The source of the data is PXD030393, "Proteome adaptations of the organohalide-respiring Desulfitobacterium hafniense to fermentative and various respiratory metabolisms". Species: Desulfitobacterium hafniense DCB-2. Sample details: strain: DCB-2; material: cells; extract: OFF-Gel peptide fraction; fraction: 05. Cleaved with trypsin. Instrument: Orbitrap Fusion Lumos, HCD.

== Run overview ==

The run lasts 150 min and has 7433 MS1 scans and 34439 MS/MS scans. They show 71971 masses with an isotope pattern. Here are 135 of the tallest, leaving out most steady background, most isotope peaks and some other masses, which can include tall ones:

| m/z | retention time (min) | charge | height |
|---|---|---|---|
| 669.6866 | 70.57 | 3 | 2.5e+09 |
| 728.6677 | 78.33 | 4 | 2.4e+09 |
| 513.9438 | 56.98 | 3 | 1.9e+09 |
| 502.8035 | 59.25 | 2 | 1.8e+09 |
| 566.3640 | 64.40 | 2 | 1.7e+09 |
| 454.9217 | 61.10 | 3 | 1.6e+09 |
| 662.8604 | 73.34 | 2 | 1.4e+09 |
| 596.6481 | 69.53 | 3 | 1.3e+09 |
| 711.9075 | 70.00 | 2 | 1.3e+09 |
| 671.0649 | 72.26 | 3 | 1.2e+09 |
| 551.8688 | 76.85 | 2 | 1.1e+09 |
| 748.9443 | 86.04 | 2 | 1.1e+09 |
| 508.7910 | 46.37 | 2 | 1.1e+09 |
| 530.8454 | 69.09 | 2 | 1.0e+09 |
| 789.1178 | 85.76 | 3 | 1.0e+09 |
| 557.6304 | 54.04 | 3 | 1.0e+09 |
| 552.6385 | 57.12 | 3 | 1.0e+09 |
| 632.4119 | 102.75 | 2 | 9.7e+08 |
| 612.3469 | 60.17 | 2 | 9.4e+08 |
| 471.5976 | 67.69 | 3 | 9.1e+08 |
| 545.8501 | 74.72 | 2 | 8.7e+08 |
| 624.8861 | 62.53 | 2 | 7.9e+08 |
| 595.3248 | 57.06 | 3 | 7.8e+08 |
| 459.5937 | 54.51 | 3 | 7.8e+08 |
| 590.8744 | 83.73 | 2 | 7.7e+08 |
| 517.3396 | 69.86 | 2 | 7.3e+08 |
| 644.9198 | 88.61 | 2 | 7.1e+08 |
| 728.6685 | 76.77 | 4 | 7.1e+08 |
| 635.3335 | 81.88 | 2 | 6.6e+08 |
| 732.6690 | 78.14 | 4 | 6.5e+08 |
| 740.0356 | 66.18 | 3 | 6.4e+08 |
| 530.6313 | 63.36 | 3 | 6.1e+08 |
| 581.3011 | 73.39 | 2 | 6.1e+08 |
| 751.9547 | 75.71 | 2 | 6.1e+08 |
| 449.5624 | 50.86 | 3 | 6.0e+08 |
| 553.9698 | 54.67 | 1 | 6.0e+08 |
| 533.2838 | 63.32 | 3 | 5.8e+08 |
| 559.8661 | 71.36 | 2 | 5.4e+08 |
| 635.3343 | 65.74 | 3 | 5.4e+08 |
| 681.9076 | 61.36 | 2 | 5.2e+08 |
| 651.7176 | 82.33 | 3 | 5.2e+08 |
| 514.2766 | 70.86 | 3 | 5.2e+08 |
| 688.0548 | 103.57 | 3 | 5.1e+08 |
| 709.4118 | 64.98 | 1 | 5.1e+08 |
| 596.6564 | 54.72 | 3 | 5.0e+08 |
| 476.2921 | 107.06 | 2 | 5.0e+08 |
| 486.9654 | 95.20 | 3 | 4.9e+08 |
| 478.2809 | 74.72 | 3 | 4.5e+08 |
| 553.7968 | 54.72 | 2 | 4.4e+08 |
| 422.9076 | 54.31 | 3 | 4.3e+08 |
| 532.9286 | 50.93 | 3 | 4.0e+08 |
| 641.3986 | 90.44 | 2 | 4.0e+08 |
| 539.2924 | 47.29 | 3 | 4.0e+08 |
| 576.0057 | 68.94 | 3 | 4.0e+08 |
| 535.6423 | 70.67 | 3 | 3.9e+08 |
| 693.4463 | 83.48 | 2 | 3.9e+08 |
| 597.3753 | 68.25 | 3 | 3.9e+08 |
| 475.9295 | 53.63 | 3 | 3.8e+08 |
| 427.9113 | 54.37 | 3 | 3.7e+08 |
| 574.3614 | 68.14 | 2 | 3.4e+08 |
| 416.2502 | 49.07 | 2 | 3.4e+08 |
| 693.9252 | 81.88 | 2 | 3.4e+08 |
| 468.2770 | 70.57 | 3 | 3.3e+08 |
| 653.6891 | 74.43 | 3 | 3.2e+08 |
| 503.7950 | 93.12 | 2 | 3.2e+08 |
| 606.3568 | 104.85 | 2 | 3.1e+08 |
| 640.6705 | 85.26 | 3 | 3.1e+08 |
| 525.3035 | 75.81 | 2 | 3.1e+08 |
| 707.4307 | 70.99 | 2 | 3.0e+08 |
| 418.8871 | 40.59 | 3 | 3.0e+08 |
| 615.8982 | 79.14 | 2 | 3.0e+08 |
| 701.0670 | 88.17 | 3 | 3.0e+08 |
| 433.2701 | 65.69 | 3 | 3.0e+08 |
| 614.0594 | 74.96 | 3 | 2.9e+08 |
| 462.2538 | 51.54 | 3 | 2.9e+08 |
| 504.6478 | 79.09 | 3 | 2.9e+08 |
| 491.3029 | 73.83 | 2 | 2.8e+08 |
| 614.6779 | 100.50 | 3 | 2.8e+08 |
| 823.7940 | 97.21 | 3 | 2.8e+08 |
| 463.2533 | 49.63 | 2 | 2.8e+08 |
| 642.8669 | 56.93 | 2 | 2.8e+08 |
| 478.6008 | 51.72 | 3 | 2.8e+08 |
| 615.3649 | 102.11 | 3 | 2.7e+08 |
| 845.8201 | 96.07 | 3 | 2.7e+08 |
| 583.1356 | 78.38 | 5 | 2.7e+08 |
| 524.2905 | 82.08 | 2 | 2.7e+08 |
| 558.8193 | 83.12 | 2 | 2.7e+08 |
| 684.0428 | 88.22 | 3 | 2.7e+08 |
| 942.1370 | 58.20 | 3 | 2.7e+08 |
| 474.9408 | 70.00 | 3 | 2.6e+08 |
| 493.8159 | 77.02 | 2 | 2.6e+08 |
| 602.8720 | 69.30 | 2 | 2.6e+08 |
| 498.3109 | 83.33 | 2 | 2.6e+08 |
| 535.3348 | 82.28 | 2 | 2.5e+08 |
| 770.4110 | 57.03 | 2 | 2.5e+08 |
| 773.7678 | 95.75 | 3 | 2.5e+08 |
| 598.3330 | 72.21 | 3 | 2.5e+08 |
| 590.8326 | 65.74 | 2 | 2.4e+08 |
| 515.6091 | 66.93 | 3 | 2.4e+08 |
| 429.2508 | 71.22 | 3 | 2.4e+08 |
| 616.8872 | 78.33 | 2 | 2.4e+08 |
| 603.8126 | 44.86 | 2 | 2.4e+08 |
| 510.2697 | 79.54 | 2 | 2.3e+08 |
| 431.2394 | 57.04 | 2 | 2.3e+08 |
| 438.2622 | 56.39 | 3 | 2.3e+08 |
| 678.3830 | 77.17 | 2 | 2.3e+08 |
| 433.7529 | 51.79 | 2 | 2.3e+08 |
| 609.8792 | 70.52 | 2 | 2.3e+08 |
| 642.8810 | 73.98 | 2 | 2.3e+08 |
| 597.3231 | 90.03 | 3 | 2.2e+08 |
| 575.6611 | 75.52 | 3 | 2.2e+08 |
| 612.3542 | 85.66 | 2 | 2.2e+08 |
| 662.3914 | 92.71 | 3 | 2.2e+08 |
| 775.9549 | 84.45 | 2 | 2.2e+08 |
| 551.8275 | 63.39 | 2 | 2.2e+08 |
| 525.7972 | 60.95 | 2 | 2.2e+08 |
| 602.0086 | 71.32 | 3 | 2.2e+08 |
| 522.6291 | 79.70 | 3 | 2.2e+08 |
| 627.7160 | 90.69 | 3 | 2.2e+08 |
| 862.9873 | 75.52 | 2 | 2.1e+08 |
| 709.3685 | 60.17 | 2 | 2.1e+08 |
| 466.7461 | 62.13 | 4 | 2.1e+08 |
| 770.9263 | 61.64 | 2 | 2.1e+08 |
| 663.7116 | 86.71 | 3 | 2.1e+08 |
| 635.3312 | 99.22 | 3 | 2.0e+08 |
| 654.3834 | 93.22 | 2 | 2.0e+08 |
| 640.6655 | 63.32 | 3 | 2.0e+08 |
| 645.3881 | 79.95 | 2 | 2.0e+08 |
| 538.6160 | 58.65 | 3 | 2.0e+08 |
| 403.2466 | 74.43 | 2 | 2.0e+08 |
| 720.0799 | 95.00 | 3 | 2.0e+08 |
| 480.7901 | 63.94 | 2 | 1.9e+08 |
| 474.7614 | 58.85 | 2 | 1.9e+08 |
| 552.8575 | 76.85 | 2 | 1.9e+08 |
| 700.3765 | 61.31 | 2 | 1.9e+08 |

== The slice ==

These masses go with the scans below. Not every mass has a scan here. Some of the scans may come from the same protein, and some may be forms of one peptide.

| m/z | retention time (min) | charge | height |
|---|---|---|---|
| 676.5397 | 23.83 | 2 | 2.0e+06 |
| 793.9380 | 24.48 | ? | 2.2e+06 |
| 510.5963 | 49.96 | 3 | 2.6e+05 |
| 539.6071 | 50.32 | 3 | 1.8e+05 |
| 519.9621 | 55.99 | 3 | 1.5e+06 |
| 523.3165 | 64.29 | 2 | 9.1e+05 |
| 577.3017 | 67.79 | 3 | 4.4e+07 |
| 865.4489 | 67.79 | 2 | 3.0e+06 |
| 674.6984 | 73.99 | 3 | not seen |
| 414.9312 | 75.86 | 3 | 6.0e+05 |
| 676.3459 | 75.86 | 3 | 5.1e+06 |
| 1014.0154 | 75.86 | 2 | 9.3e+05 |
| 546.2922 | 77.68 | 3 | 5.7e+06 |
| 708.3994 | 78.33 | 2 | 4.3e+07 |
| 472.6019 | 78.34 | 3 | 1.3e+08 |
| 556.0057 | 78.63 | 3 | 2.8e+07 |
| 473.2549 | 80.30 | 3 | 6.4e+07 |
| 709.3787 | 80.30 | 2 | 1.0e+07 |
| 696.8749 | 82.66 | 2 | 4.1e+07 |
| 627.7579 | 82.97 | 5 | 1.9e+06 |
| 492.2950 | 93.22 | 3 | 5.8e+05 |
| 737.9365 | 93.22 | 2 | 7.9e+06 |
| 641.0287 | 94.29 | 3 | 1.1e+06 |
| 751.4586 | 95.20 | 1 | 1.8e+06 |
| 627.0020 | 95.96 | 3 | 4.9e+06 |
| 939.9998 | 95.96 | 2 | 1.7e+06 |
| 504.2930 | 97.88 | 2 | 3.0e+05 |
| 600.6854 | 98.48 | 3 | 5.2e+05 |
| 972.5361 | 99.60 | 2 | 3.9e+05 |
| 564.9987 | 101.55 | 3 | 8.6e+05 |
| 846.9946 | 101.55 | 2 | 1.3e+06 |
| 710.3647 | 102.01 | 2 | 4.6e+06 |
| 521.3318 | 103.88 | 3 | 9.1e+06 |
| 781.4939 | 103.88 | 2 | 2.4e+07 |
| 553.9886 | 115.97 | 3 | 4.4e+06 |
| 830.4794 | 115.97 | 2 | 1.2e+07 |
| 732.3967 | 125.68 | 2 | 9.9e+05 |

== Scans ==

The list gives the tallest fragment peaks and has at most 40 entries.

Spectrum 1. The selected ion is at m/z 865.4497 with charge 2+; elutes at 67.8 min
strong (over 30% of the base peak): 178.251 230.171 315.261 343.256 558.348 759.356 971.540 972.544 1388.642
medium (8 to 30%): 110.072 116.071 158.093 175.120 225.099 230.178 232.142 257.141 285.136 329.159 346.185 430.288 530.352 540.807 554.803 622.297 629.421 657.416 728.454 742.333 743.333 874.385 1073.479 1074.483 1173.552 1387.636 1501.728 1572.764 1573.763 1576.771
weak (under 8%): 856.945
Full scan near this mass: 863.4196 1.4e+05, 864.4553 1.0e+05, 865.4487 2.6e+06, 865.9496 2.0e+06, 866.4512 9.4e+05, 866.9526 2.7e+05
Explained peaks: y_1 (175.120), y_2 (232.142), y_3 (346.185), y_5 (622.297), y_6 (759.356), y_7 (874.385), y_9 (1073.479), y_12 (1387.636), b_1 (343.256), b_2 (430.288), b_3 (558.348), b_4 (657.416), b_5 (728.454), b_7 (971.540), b_8^2+ (554.803), y_1-17 (158.093), y_3-17 (329.159), y_6-17 (742.333), a_1 (315.261), a_3 (530.352), a_4 (629.421), internal HF-28 (257.141), internal HF (285.136), imm(H) (110.072), cleaved tag (230.171), b_7 13C (972.544), y_9 13C (1074.483)
Candidate: (+229.16)-LSQVAQDHFENGR (prob. 0.99)
From: Cytoplasmic chaperone TorD family protein (Dhaf_4691, B8FXT7)

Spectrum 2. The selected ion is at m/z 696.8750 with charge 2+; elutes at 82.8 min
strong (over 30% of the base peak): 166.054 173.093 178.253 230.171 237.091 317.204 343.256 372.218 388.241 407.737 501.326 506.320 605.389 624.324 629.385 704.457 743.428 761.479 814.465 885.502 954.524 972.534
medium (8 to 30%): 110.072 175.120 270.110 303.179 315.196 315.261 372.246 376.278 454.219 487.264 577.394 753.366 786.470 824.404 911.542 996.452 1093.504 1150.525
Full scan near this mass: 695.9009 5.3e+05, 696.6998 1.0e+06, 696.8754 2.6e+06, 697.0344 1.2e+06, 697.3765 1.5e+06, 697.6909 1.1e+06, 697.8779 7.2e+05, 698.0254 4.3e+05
Explained peaks: y_1 (166.054), y_2 (237.091), b_1 (317.204), b_2 (388.241), b_3 (501.326), b_4 (629.385), b_5 (743.428), b_6 (814.465), b_7 (885.502), b_8 (972.534), y_2-64 (173.093), b_8-18 (954.524), a_6 (786.470), cleaved tag (230.171)
Candidate: (+229.16)-SALQNAASIAAM(+15.99) (prob. 0.99)
From: Chaperonin GroEL (groEL, B8FNT7)

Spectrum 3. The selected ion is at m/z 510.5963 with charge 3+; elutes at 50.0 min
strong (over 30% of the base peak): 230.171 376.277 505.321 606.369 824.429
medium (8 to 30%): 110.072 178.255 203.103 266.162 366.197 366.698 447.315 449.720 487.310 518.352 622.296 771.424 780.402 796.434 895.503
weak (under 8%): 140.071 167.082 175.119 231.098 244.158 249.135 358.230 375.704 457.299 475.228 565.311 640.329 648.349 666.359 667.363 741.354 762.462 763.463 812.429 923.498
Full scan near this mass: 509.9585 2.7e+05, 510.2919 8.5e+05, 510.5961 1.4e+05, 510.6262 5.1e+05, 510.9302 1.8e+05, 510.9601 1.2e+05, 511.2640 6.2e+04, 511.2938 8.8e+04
Relative to scan 1, this peptide measures about 200.12 Da lighter. The peaks in common include that scan's y_1 and y_5. Shifted by that mass: scan 1's b_3 to 358.230 (b_1 here), b_4 to 457.299 (b_2 here), b_7 to 771.424 (b_5 here).
Explained peaks: y_1 (175.119), y_4 (475.228), y_5 (622.296), b_1 (358.230), b_2 (457.299), b_5 (771.424), imm(H) (110.072), cleaved tag (230.171)
Candidate: (+229.16)-QVAQDHFENGR (prob. 0.85)
From: Cytoplasmic chaperone TorD family protein (Dhaf_4691, B8FXT7)

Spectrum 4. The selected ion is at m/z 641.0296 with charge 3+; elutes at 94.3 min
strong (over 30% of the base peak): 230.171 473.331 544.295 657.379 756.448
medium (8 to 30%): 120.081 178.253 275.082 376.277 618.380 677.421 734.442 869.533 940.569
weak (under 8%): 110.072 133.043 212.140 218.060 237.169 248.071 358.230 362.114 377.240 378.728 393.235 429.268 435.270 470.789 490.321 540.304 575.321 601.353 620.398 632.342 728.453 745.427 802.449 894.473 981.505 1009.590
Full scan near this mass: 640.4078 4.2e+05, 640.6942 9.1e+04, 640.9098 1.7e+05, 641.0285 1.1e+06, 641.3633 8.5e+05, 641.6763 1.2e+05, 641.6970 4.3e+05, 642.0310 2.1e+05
Explained peaks: y_1 (376.277), y_2 (473.331), y_2^2+ (237.169), y_3 (620.398), y_4 (677.421), y_5 (734.442), y_6 (894.473), y_7 (981.505), b_1 (358.230), b_2 (429.268), b_3 (544.295), b_4 (657.379), b_5 (756.448), b_6 (869.533), b_7 (940.569), b_8-18 (1009.590), a_5 (728.453), internal C(+57.02)G (218.060), internal SC(+57.02) (248.071), internal C(+57.02)GG (275.082), internal SC(+57.02)GG (362.114), imm(F) (120.081), imm(C(cam)) (133.043), cleaved tag (230.171)
Candidate: (+229.16)-QADLVIASC(+57.02)GGFPK(+229.16) (prob. 0.99)
From: Uncharacterized protein (Dhaf_1524, B8FP51)

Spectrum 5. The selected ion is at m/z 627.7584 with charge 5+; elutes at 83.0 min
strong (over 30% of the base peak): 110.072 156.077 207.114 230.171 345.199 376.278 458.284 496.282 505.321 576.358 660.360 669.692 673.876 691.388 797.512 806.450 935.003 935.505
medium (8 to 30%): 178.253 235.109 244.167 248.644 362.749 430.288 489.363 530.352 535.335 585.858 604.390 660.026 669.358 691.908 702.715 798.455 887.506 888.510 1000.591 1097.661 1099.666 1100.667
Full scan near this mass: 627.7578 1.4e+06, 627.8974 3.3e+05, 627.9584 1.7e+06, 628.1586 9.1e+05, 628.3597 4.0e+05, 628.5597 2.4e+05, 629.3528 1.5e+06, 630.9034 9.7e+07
Explained peaks: y_1 (376.278), y_2 (505.321), y_3 (576.358), y_4 (691.388), b_2^2+ (362.749), b_5^2+ (535.335), b_6^2+ (585.858), b_10^2+ (798.455), b_13^2+ (935.003), b_14^3+ (669.358), imm(H) (110.072), cleaved tag (230.171), b_14^3+ 13C (669.692), b_13^2+ 13C (935.505)
Candidate: (+229.16)-HK(+229.16)PTFTPNVDTGDHVIIIN(+0.98)AEK(+229.16) (prob. 0.90)
From: Large ribosomal subunit protein uL13 (rplM, B8FW04)

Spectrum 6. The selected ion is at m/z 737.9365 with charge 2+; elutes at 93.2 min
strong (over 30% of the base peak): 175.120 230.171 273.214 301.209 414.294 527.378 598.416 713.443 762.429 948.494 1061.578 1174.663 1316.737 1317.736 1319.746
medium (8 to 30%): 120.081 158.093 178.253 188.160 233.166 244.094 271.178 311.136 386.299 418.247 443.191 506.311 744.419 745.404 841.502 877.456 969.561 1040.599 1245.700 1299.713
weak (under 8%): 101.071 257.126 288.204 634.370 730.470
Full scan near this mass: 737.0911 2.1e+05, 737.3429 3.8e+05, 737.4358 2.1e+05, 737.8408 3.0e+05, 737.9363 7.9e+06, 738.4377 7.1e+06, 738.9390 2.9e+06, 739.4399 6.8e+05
Explained peaks: y_1 (175.120), y_2 (288.204), y_4 (506.311), y_5 (634.370), y_6 (762.429), y_7 (877.456), y_8 (948.494), y_9 (1061.578), y_10 (1174.663), b_1 (301.209), b_2 (414.294), b_3 (527.378), b_4 (598.416), b_5 (713.443), b_6 (841.502), b_7 (969.561), b_8 (1040.599), y_1-17 (158.093), y_2-17 (271.178), y_3-17 (418.247), y_6-17 (745.404), a_1 (273.214), a_2 (386.299), internal DQ (244.094), internal QQ (257.126), internal ADQQ (443.191), imm(Q) (101.071), imm(F) (120.081), cleaved tag (230.171)
Candidate: (+229.16)-AILADQQAFLR (prob. 0.99)
From: Cytoplasmic chaperone TorD family protein (Dhaf_4691, B8FXT7)

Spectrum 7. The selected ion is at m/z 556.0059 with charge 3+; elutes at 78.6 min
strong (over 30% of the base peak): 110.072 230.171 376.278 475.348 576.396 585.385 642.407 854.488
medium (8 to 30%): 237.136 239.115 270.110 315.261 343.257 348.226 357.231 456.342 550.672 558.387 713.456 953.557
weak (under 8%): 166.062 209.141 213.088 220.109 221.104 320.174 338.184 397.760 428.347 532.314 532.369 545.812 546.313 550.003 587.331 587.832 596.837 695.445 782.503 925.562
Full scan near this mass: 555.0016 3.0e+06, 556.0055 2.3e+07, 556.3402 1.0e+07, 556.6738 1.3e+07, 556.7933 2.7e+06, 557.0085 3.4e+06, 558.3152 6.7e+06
Explained peaks: y_1 (376.278), y_2 (475.348), y_3 (576.396), y_4 (713.456), y_4^2+ (357.231), b_1 (343.257), b_2 (456.342), b_3 (585.385), b_4 (642.407), b_6 (854.488), b_7 (953.557), b_8^2+ (545.812), y_3-18 (558.387), y_4-18 (695.445), y_4-18^2+ (348.226), y_5-18^2+ (397.760), y_8-18^2+ (532.314), y_9-18^2+ (596.837), b_9-18^2+ (587.331), a_1 (315.261), a_2 (428.347), a_7 (925.562), parent-18^3+ (550.003), internal VH-28 (209.141), internal PD (213.088), internal HT-18 (221.104), internal VH (237.136), internal HT (239.115), internal GPD (270.110), internal VHT-18 (320.174), internal VHT (338.184), imm(H) (110.072), cleaved tag (230.171), b_8^2+ 13C (546.313), b_9-18^2+ 13C (587.832)
Candidate: (+229.16)-ILEGPDVHTVK(+229.16) (prob. 0.99)
From: Endolytic murein transglycosylase (mltG, B8FQB6)

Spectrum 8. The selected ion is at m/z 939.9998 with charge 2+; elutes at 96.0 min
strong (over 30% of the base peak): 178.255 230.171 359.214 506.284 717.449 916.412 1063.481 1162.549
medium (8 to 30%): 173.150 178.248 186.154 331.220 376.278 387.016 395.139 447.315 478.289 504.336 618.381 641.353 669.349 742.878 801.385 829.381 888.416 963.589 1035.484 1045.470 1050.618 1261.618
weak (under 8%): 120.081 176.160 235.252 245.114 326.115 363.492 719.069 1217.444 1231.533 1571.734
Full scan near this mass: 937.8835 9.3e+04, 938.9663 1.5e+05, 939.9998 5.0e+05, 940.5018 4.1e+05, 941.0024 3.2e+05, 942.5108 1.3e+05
Explained peaks: y_1 (376.278), y_2 (447.315), y_3 (504.336), y_4 (618.381), y_5 (717.449), y_7 (963.589), y_8 (1050.618), b_1 (359.214), b_2 (506.284), b_3 (669.349), b_4 (829.381), b_5 (916.412), b_6 (1063.481), b_7 (1162.549), b_8 (1261.618), b_6-18 (1045.470), a_1 (331.220), a_2 (478.289), a_3 (641.353), a_4 (801.385), a_5 (888.416), a_6 (1035.484), internal C(+57.02)SF (395.139), imm(F) (120.081), cleaved tag (230.171)
Candidate: (+229.16)-EFYC(+57.02)SFVVNGAK(+229.16) (prob. 0.99)
From: Succinate--CoA ligase (ADP-forming) (Dhaf_3089, B8G051)

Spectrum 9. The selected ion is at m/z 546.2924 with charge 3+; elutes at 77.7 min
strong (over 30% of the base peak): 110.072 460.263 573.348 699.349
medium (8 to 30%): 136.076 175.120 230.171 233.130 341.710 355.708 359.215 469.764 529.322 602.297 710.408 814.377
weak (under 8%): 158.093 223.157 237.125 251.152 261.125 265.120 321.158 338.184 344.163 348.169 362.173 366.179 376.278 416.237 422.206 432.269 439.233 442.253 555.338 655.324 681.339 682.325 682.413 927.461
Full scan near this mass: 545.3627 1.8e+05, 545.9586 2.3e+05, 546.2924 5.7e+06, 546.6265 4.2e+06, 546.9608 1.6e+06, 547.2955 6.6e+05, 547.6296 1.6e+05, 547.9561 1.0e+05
Explained peaks: y_1 (175.120), y_2 (338.184), y_3 (439.233), y_4 (602.297), y_5 (699.349), y_6 (814.377), y_7 (927.461), b_1 (359.215), b_2 (460.263), b_3 (573.348), b_4 (710.408), b_4^2+ (355.708), b_6^2+ (469.764), y_1-17 (158.093), y_2-17 (321.158), y_3-17 (422.206), y_5-18 (681.339), y_5-17 (682.325), b_2-18 (442.253), b_3-18 (555.338), a_2 (432.269), a_4 (682.413), internal LH-28 (223.157), internal PY-28 (233.130), internal YT-28 (237.125), internal LH (251.152), internal PY (261.125), internal YT (265.120), internal PYT-18 (344.163), internal PYT (362.173), internal HLD (366.179), imm(H) (110.072), imm(Y) (136.076), cleaved tag (230.171)
Candidate: (+229.16)-ETLHLDPYTYR (prob. 0.99)
From: Uncharacterized protein (Dhaf_4104, B8FTM1)

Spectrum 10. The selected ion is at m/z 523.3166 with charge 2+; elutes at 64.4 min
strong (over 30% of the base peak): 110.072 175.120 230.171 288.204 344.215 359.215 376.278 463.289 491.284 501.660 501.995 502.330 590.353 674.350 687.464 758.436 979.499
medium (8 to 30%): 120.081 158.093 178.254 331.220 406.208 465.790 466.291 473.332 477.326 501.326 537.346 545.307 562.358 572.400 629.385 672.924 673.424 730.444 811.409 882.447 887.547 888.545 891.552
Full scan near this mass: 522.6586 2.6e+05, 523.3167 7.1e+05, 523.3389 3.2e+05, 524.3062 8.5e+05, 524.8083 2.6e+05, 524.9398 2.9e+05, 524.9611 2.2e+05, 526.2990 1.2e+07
Explained peaks: y_1 (175.120), y_2 (288.204), y_5 (545.307), b_1 (331.220), b_3 (501.326), b_5 (629.385), b_6 (758.436), y_1-17 (158.093), a_3 (473.332), cleaved tag (230.171)
Candidate: (+229.16)-TLGAGELR (prob. 0.65)

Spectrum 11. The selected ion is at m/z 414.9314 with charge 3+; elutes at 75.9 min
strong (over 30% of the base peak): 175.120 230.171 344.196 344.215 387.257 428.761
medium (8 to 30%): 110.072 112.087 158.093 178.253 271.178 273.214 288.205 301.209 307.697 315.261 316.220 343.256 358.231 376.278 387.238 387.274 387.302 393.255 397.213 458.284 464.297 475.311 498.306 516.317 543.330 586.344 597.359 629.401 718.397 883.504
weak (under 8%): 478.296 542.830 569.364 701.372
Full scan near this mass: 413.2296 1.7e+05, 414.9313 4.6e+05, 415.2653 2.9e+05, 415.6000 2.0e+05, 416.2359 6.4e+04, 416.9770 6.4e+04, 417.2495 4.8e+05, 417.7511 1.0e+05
Explained peaks: y_1 (175.120), y_2 (288.205), y_3 (387.274), y_4 (516.317), y_5 (629.401), y_6^2+ (393.255), b_1 (343.256), b_2 (458.284), b_3^2+ (307.697), b_5^2+ (428.761), b_6^2+ (478.296), y_1-17 (158.093), y_2-17 (271.178), y_4-18 (498.306), y_7-17 (883.504), b_3-17 (597.359), a_1 (315.261), imm(R-17) (112.087), cleaved tag (230.171)
Candidate: (+229.16)-IDRIEVIR (prob. 0.99)
From: Large ribosomal subunit protein bL19 (rplS, B8FRL1)

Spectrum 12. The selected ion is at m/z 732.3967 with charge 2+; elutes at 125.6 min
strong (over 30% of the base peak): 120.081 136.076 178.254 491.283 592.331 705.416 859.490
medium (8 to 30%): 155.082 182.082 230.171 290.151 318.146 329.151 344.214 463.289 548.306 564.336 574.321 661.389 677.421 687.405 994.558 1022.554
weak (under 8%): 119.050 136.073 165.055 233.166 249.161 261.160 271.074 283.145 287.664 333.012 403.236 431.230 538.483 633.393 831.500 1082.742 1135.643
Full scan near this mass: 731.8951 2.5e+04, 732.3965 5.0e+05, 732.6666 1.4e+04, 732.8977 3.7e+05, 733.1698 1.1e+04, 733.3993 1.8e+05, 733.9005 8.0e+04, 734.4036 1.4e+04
Explained peaks: y_1 (182.082), y_2 (329.151), b_1 (344.214), b_2 (491.283), b_3 (592.331), b_4 (705.416), b_6 (859.490), b_7 (1022.554), b_8 (1135.643), b_3-18 (574.321), b_4-18 (687.405), a_2 (463.289), a_3 (564.336), a_4 (677.421), a_6 (831.500), a_7 (994.558), internal PG (155.082), internal IF-28 (233.166), internal IF (261.160), internal PGY (318.146), internal IPGY (431.230), imm(F) (120.081), imm(Y) (136.076), cleaved tag (230.171)
Candidate: (+229.16)-NFTIPGYIFY (prob. 0.99)
From: Uncharacterized protein (Dhaf_1524, B8FP51)

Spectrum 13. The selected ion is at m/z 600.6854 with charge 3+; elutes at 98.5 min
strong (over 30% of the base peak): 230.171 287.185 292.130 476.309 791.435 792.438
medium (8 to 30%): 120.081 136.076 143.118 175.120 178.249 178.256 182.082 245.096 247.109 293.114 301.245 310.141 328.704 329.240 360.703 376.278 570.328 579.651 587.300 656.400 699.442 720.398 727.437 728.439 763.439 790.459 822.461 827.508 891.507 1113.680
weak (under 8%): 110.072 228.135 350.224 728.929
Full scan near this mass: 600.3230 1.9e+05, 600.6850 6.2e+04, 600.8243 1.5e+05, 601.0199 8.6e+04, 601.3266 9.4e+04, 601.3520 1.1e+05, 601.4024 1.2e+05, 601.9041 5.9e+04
Explained peaks: y_1 (175.120), y_7 (790.459), y_10 (1113.680), y_13^2+ (728.439), imm(F) (120.081), cleaved tag (230.171)
Candidate: (+229.16)-DADRPIIAGIFLNR (prob. 0.90)
From: Endolytic murein transglycosylase (mltG, B8FQB6)

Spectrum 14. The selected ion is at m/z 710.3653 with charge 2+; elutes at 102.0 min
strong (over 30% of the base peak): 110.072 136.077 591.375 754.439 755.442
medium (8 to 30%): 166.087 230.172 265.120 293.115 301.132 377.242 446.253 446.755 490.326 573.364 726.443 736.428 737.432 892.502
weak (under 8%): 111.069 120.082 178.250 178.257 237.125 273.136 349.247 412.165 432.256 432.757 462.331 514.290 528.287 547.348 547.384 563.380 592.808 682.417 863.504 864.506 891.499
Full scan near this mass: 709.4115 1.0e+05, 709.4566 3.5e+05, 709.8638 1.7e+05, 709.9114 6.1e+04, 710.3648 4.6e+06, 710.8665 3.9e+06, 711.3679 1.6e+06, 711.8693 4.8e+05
Explained peaks: y_1 (166.087), y_2 (237.125), b_1 (377.242), b_2 (490.326), b_3 (591.375), b_4 (754.439), b_5 (891.499), b_5^2+ (446.253), b_3-18 (573.364), b_4-18 (736.428), a_1 (349.247), a_2 (462.331), a_3 (563.380), a_4 (726.443), a_5 (863.504), internal TY (265.120), internal YH-28 (273.136), internal YE (293.115), internal YH (301.132), imm(H) (110.072), imm(F) (120.082), imm(Y) (136.077), cleaved tag (230.172)
Candidate: (+229.16)-FLTYHYEAF (prob. 0.99)
From: GmrSD restriction endonucleases N-terminal domain-containing protein (Dhaf_0643, B8FVS2)

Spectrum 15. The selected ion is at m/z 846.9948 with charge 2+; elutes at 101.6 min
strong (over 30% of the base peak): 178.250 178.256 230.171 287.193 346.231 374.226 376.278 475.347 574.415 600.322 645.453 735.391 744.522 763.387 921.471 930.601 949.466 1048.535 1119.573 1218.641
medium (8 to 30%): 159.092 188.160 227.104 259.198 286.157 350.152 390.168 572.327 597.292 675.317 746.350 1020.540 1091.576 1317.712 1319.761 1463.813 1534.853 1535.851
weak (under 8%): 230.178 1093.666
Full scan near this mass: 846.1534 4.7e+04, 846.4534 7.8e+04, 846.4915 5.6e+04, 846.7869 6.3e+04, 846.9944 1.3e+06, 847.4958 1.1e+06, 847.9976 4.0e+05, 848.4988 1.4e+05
Explained peaks: y_1 (376.278), y_2 (475.347), y_3 (574.415), y_4 (645.453), y_5 (744.522), y_6 (930.601), y_7 (1093.666), y_9 (1319.761), b_1 (287.193), b_2 (374.226), b_4 (600.322), b_5 (763.387), b_6 (949.466), b_7 (1048.535), b_8 (1119.573), b_9 (1218.641), b_10 (1317.712), a_1 (259.198), a_2 (346.231), a_4 (572.327), a_5 (735.391), a_6 (921.471), a_7 (1020.540), a_8 (1091.576), internal PE (227.104), internal WV (286.157), internal YW (350.152), internal PEY (390.168), internal PEYWV (675.317), internal PEYWVA (746.350), imm(W) (159.092), cleaved tag (230.171)
Candidate: (+229.16)-GSPEYWVAVVK(+229.16) (prob. 0.99)
From: Large ribosomal subunit protein uL16 (rplP, B8G1X3)

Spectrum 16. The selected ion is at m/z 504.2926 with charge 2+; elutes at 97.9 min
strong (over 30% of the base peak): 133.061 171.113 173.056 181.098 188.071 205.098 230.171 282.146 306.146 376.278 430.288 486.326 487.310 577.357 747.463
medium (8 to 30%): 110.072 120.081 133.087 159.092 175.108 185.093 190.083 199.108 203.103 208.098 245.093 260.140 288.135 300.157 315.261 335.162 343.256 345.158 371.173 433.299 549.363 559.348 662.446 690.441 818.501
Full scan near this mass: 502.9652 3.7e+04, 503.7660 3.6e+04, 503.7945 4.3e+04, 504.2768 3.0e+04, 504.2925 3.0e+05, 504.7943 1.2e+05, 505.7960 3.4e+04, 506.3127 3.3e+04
Explained peaks: y_1 (133.061), y_2 (190.083), b_1 (343.256), b_2 (430.288), b_3 (577.357), b_4 (690.441), b_5 (747.463), b_6 (818.501), y_2-17 (173.056), b_3-18 (559.348), a_1 (315.261), a_3 (549.363), a_4 (662.446), imm(F) (120.081), cleaved tag (230.171)
Candidate: (+229.16)-ISFIGAGN (prob. 0.99)
From: Pyrroline-5-carboxylate reductase (proC, B8FUB4)

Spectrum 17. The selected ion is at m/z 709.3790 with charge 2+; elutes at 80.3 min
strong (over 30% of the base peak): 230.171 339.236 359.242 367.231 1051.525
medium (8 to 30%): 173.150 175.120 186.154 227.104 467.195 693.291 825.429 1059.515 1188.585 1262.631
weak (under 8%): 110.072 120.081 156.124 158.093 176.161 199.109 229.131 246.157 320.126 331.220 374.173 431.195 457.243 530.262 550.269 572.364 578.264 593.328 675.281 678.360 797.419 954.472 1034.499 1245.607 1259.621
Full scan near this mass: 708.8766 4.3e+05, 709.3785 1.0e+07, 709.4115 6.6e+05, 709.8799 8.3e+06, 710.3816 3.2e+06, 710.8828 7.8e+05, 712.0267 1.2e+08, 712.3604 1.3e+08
Explained peaks: y_1 (175.120), y_2 (246.157), y_3 (359.242), y_6 (678.360), y_7 (825.429), y_8 (954.472), y_9 (1051.525), b_1 (367.231), b_3 (593.328), b_5 (797.419), b_7 (1059.515), b_7^2+ (530.262), y_1-17 (158.093), y_2-17 (229.131), y_4-17 (457.243), y_9-17 (1034.499), a_1 (339.236), internal PE-28 (199.109), internal PE (227.104), internal GFD (320.126), internal PEF (374.173), internal PEFG (431.195), internal FGFD (467.195), internal PEFGF (578.264), internal PEFGFD (693.291), imm(H) (110.072), imm(F) (120.081), cleaved tag (230.171)
Candidate: (+229.16)-HPEFGFDIAR (prob. 0.99)
From: Succinate--CoA ligase (ADP-forming) (Dhaf_3089, B8G051)

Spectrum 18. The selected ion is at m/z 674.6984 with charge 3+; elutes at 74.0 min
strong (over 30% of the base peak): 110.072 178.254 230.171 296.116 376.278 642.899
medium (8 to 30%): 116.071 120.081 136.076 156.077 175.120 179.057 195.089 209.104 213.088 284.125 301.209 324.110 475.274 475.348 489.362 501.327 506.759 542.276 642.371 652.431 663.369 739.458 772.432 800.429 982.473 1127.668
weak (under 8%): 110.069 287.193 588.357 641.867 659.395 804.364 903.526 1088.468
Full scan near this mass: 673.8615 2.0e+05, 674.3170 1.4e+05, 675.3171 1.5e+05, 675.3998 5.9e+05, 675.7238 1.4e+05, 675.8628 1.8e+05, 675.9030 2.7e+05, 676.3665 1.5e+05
Explained peaks: y_1 (376.278), y_2 (489.362), y_3 (652.431), y_4 (739.458), b_4 (663.369), b_5 (800.429), b_7^2+ (506.759), b_8^2+ (542.276), a_5 (772.432), internal PDA (284.125), imm(H) (110.072), imm(F) (120.081), imm(Y) (136.076), cleaved tag (230.171)
Candidate: (+229.16)-FQGTHPDAEASYIK(+229.16) (prob. 0.99)
From: Transcriptional regulator, MerR family (Dhaf_2144, B8FS40)

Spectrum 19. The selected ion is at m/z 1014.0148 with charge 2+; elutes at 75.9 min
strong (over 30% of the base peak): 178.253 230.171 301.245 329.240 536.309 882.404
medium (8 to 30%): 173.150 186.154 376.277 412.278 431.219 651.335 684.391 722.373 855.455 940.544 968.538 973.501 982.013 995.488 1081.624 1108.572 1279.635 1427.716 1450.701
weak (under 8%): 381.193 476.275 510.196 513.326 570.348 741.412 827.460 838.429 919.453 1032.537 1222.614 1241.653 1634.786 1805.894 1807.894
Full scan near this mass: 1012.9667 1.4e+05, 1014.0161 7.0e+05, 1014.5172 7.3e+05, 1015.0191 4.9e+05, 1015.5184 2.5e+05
Explained peaks: y_1 (376.277), y_2 (536.309), y_3 (651.335), y_4 (722.373), y_5 (882.404), y_6 (995.488), y_7 (1108.572), y_8 (1222.614), y_9 (1279.635), y_11 (1450.701), b_1 (329.240), b_2 (476.275), b_7 (919.453), b_8 (1032.537), y_13-64 (1634.786), b_2-64 (412.278), b_3-64 (513.326), b_4-64 (570.348), b_5-64 (684.391), b_6-64 (741.412), b_7-64 (855.455), b_8-64 (968.538), b_9-64 (1081.624), b_10-64 (1241.653), b_12-64 (1427.716), a_1 (301.245), parent-64^2+ (982.013), cleaved tag (230.171)
Candidate: (+229.16)-VM(+15.99)TGNGNLIC(+57.02)ADC(+57.02)K(+229.16) (prob. 0.99)
From: Succinate--CoA ligase (ADP-forming) (Dhaf_3089, B8G051)

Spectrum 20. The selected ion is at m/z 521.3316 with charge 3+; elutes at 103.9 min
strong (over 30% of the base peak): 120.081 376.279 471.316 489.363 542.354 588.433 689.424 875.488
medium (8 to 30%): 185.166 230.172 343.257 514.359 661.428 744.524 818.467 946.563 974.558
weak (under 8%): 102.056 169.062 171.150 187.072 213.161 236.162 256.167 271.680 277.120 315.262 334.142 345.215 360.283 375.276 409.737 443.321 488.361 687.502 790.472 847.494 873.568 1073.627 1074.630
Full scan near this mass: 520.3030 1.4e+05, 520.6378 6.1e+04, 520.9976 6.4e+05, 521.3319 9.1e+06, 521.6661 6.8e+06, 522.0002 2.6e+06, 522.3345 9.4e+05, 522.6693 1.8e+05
Explained peaks: y_1 (376.279), y_2 (489.363), y_3 (588.433), y_4 (687.502), y_5 (744.524), y_6 (873.568), b_1 (343.257), b_2 (471.316), b_3 (542.354), b_4 (689.424), b_5 (818.467), b_6 (875.488), b_7 (974.558), b_8 (1073.627), a_1 (315.262), a_2 (443.321), a_3 (514.359), a_4 (661.428), a_5 (790.472), a_6 (847.494), a_7 (946.563), internal EG-18 (169.062), internal VI-28 (185.166), internal EG (187.072), internal VI (213.161), internal GVV (256.167), internal FE (277.120), internal FEG (334.142), imm(E) (102.056), imm(F) (120.081), cleaved tag (230.172), b_8 13C (1074.630)
Candidate: (+229.16)-IQAFEGVVIK(+229.16) (prob. 0.99)
From: Large ribosomal subunit protein bL19 (rplS, B8FRL1)

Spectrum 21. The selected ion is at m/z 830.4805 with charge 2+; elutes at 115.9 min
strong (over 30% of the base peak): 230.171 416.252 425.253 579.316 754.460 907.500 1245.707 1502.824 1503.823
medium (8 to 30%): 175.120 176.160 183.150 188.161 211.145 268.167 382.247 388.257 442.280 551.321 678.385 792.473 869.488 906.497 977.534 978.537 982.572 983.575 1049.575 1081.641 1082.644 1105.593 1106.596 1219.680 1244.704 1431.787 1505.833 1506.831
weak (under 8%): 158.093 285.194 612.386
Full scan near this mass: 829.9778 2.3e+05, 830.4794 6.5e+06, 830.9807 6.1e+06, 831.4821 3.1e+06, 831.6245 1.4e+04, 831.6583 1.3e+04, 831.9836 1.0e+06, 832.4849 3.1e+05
Explained peaks: y_1 (175.120), y_4 (442.280), y_6 (612.386), y_8 (754.460), y_9 (869.488), y_10 (982.572), y_11 (1081.641), y_12 (1244.704), b_1 (416.252), b_2 (579.316), b_3 (678.385), b_5 (906.497), b_6 (977.534), b_8 (1105.593), y_1-17 (158.093), y_4-17 (425.253), a_1 (388.257), a_2 (551.321), internal LP-28 (183.150), internal LP (211.145), internal GLP (268.167), cleaved tag (230.171)
Candidate: (+229.16)-WYVIDAAGLPLGR (prob. 0.99)
From: Large ribosomal subunit protein uL13 (rplM, B8FW04)

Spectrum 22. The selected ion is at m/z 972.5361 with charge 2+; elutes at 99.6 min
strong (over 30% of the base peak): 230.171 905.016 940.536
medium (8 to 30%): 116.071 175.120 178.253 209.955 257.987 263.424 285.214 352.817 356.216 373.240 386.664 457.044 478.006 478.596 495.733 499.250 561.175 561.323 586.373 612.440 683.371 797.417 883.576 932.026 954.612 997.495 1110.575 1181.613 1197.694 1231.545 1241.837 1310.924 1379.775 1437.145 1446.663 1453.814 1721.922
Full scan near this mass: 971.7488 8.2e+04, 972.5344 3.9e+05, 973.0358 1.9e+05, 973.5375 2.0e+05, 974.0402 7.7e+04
Explained peaks: y_1 (175.120), y_5 (586.373), y_8 (883.576), y_9 (954.612), y_11 (1197.694), y_13 (1453.814), b_4-64 (683.371), b_5-64 (797.417), b_7-64 (997.495), b_8-64 (1110.575), b_9-64 (1181.613), parent-64^2+ (940.536), cleaved tag (230.171)
Candidate: (+229.16)-M(+15.99)NQQNEAIAILLANR (prob. 0.90)
From: Cytoplasmic chaperone TorD family protein (Dhaf_4691, B8FXT7)

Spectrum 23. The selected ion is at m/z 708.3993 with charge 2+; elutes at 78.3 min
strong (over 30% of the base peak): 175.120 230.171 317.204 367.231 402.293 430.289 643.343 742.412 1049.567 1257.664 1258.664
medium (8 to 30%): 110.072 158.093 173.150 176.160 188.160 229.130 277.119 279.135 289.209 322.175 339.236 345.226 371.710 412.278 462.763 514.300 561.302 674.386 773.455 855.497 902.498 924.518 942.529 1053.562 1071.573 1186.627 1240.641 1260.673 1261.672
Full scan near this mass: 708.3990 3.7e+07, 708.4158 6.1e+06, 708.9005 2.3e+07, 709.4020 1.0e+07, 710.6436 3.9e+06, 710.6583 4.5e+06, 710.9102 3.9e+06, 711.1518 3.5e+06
Explained peaks: y_1 (175.120), y_3 (345.226), y_5 (561.302), y_6 (674.386), y_7 (773.455), y_8 (902.498), y_9 (1049.567), b_1 (367.231), b_2 (514.300), b_3 (643.343), b_4 (742.412), b_5 (855.497), b_6 (942.529), b_7 (1071.573), y_1-17 (158.093), y_2-17 (229.130), b_6-18 (924.518), b_6-18^2+ (462.763), b_7-18 (1053.562), a_1 (339.236), imm(H) (110.072), cleaved tag (230.171)
Candidate: (+229.16)-HFEVLSEVAR (prob. 0.99)
From: Cytoplasmic chaperone TorD family protein (Dhaf_4691, B8FXT7)

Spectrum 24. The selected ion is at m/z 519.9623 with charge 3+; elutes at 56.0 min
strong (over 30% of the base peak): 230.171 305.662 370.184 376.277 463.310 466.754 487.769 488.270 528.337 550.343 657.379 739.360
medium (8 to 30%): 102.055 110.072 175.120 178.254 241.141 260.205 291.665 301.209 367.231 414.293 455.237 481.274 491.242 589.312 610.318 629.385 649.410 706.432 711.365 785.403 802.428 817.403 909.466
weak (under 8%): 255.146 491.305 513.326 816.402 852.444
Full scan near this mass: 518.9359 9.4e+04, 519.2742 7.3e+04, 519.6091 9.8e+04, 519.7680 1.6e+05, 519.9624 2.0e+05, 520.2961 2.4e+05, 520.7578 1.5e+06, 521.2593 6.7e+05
Explained peaks: y_1 (376.277), y_2 (463.310), y_3 (550.343), y_4 (649.410), y_5 (706.432), b_1 (367.231), b_2 (481.274), b_2^2+ (241.141), b_3 (610.318), b_3^2+ (305.662), b_4 (739.360), b_4^2+ (370.184), b_5 (852.444), b_6 (909.466), b_6^2+ (455.237), a_4 (711.365), imm(E) (102.055), imm(H) (110.072), cleaved tag (230.171)
Candidate: (+229.16)-HNEELGVSSK(+229.16) (prob. 0.99)
From: Uncharacterized protein (Dhaf_2710, B8FWC4)

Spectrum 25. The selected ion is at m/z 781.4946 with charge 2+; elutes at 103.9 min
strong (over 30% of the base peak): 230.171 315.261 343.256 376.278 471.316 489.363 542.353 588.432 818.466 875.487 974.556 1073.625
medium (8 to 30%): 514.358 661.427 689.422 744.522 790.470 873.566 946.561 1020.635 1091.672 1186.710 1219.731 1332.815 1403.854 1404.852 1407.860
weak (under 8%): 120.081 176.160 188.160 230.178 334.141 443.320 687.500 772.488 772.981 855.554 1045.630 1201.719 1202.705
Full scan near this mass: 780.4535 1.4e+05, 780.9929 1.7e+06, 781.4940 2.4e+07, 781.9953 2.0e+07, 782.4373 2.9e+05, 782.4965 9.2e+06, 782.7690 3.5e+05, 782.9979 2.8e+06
The same neutral mass as scan 20, in a different charge state and at about the same time. Recurring here: that scan's b_7, b_8, y_1, y_2, y_3, y_4, y_5 and y_6.
Explained peaks: y_1 (376.278), y_2 (489.363), y_3 (588.432), y_4 (687.500), y_5 (744.522), y_6 (873.566), y_7 (1020.635), y_8 (1091.672), y_9 (1219.731), b_1 (343.256), b_2 (471.316), b_3 (542.353), b_4 (689.422), b_5 (818.466), b_6 (875.487), b_7 (974.556), b_8 (1073.625), b_9 (1186.710), y_6-18 (855.554), y_9-18 (1201.719), y_9-17 (1202.705), a_1 (315.261), a_2 (443.320), a_3 (514.358), a_4 (661.427), a_5 (790.470), a_7 (946.561), a_8 (1045.630), parent-18^2+ (772.488), parent-17^2+ (772.981), internal FEG (334.141), imm(F) (120.081), cleaved tag (230.171)
Candidate: (+229.16)-IQAFEGVVIK(+229.16) (prob. 0.99)
From: Large ribosomal subunit protein bL19 (rplS, B8FRL1)

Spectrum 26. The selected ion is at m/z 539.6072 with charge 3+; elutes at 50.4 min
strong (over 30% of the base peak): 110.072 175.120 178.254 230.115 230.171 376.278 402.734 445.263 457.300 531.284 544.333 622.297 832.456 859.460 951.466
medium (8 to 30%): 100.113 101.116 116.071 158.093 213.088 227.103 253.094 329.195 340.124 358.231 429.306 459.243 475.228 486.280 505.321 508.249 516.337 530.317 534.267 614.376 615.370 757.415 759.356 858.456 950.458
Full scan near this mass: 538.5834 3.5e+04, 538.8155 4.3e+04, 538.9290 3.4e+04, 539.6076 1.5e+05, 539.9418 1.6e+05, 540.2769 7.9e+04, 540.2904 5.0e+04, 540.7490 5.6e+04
Against scan 3, this peptide measures about 87.03 Da heavier. Shared peaks include that scan's y_1, y_4 and y_5. Moved by the same mass: scan 3's b_1 to 445.263 (b_2 here), b_2 to 544.333 (b_3 here), b_5 to 858.456 (b_6 here).
Explained peaks: y_1 (175.120), y_4 (475.228), y_5 (622.297), y_6 (759.356), b_2 (445.263), b_3 (544.333), b_4 (615.370), b_6 (858.456), y_1-17 (158.093), a_3 (516.337), imm(H) (110.072), cleaved tag (230.171)
Candidate: (+229.16)-SQVAQDHFENGR (prob. 0.99)
From: Cytoplasmic chaperone TorD family protein (Dhaf_4691, B8FXT7)

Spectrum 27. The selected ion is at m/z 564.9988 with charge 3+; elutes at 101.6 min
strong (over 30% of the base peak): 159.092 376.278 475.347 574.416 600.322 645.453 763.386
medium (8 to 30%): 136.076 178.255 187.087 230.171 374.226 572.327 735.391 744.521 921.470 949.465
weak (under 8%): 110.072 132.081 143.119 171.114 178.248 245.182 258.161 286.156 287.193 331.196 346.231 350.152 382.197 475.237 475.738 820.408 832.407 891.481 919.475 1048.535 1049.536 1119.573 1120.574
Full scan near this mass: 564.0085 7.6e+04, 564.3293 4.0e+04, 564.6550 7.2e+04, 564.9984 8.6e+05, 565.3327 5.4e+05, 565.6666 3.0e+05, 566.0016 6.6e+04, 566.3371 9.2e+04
Same neutral mass as scan 15, at another charge and at about the same time. Shared peaks include scan 15's b_6, b_7, b_8, y_1, y_2, y_3, y_4 and y_5.
Explained peaks: y_1 (376.278), y_2 (475.347), y_3 (574.416), y_4 (645.453), y_5 (744.521), b_1 (287.193), b_2 (374.226), b_4 (600.322), b_5 (763.386), b_6 (949.465), b_7 (1048.535), b_8 (1119.573), a_2 (346.231), a_4 (572.327), a_5 (735.391), a_6 (921.470), internal VA-28 (143.119), internal VA (171.114), internal WV-28 (258.161), internal WV (286.156), internal YW (350.152), imm(Y) (136.076), imm(W) (159.092), cleaved tag (230.171), b_7 13C (1049.536)
Candidate: (+229.16)-GSPEYWVAVVK(+229.16) (prob. 0.99)
From: Large ribosomal subunit protein uL16 (rplP, B8G1X3)

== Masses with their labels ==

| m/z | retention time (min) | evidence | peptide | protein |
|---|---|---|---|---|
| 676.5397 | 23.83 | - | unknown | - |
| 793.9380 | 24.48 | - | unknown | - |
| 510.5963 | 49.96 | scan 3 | (+229.16)-QVAQDHFENGR | Cytoplasmic chaperone TorD family protein (B8FXT7) |
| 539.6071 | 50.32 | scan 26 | (+229.16)-SQVAQDHFENGR | Cytoplasmic chaperone TorD family protein (B8FXT7) |
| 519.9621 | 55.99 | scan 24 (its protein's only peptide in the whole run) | (+229.16)-HNEELGVSSK(+229.16) | Uncharacterized protein (B8FWC4) (rests on one peptide) |
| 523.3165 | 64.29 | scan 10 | (+229.16)-TLGAGELR (uncertain) | - |
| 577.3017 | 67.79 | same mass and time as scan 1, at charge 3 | (+229.16)-LSQVAQDHFENGR | Cytoplasmic chaperone TorD family protein (B8FXT7) |
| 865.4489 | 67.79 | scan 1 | (+229.16)-LSQVAQDHFENGR | Cytoplasmic chaperone TorD family protein (B8FXT7) |
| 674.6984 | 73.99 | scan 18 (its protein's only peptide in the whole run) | (+229.16)-FQGTHPDAEASYIK(+229.16) | Transcriptional regulator, MerR family (B8FS40) (rests on one peptide) |
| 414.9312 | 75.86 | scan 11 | (+229.16)-IDRIEVIR | rplS |
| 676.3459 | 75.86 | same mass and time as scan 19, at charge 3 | (+229.16)-VM(+15.99)TGNGNLIC(+57.02)ADC(+57.02)K(+229.16) | Succinate--CoA ligase (ADP-forming) (B8G051) |
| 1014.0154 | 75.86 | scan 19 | (+229.16)-VM(+15.99)TGNGNLIC(+57.02)ADC(+57.02)K(+229.16) | Succinate--CoA ligase (ADP-forming) (B8G051) |
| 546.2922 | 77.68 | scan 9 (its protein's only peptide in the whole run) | (+229.16)-ETLHLDPYTYR | Uncharacterized protein (B8FTM1) (rests on one peptide) |
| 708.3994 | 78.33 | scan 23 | (+229.16)-HFEVLSEVAR | Cytoplasmic chaperone TorD family protein (B8FXT7) |
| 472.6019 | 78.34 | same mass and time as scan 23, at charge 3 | (+229.16)-HFEVLSEVAR | Cytoplasmic chaperone TorD family protein (B8FXT7) |
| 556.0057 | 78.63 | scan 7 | (+229.16)-ILEGPDVHTVK(+229.16) | mltG |
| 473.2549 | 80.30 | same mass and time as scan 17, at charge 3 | (+229.16)-HPEFGFDIAR | Succinate--CoA ligase (ADP-forming) (B8G051) |
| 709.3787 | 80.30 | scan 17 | (+229.16)-HPEFGFDIAR | Succinate--CoA ligase (ADP-forming) (B8G051) |
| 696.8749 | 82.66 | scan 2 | (+229.16)-SALQNAASIAAM(+15.99) | groEL |
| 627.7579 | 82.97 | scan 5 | (+229.16)-HK(+229.16)PTFTPNVDTGDHVIIIN(+0.98)AEK(+229.16) | rplM |
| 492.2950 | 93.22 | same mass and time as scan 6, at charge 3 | (+229.16)-AILADQQAFLR | Cytoplasmic chaperone TorD family protein (B8FXT7) |
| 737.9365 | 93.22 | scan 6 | (+229.16)-AILADQQAFLR | Cytoplasmic chaperone TorD family protein (B8FXT7) |
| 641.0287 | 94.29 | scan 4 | (+229.16)-QADLVIASC(+57.02)GGFPK(+229.16) | Uncharacterized protein (B8FP51) |
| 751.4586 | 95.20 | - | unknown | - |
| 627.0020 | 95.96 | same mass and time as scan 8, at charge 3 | (+229.16)-EFYC(+57.02)SFVVNGAK(+229.16) | Succinate--CoA ligase (ADP-forming) (B8G051) |
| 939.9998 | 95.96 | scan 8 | (+229.16)-EFYC(+57.02)SFVVNGAK(+229.16) | Succinate--CoA ligase (ADP-forming) (B8G051) |
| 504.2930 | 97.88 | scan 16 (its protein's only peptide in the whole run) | (+229.16)-ISFIGAGN | proC (rests on one peptide) |
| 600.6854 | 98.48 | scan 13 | (+229.16)-DADRPIIAGIFLNR | mltG |
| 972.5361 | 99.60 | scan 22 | (+229.16)-M(+15.99)NQQNEAIAILLANR | Cytoplasmic chaperone TorD family protein (B8FXT7) |
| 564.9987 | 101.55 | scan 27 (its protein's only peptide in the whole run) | (+229.16)-GSPEYWVAVVK(+229.16) | rplP (rests on one peptide) |
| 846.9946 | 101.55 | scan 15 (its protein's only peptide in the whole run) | (+229.16)-GSPEYWVAVVK(+229.16) | rplP (rests on one peptide) |
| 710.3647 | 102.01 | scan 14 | (+229.16)-FLTYHYEAF | GmrSD restriction endonucleases N-terminal domain-containing protein (B8FVS2) |
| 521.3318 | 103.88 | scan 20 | (+229.16)-IQAFEGVVIK(+229.16) | rplS |
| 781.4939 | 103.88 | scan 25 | (+229.16)-IQAFEGVVIK(+229.16) | rplS |
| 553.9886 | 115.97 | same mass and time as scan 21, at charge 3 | (+229.16)-WYVIDAAGLPLGR | rplM |
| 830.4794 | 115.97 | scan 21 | (+229.16)-WYVIDAAGLPLGR | rplM |
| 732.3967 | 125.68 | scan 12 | (+229.16)-NFTIPGYIFY | Uncharacterized protein (B8FP51) |

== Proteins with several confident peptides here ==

- Scans 1, 3, 6, 22, 23 and 26: 6 peptides of Cytoplasmic chaperone TorD family protein (Dhaf_4691, B8FXT7). These scans cover residues 1-15, 61-70, 153-165 and 171-181 of its 228 residues.
- Scans 4 and 12: 2 peptides of Uncharacterized protein (Dhaf_1524, B8FP51). These scans cover residues 280-293 and 351-360 of its 425 residues.
- Scans 5 and 21: 2 peptides of Large ribosomal subunit protein uL13 (rplM, B8FW04). These scans cover residues 15-27 and 40-61 of its 143 residues.
- Scans 7 and 13: 2 peptides of Endolytic murein transglycosylase (mltG, B8FQB6). These scans cover residues 107-117 and 232-245 of its 341 residues.
- Scans 8, 17 and 19: 3 peptides of Succinate--CoA ligase (ADP-forming) (Dhaf_3089, B8G051). These scans cover residues 100-111, 194-207 and 218-227 of its 425 residues.
- Scans 11, 20 and 25: 2 peptides of Large ribosomal subunit protein bL19 (rplS, B8FRL1). These scans cover residues 39-48 and 80-87 of its 113 residues.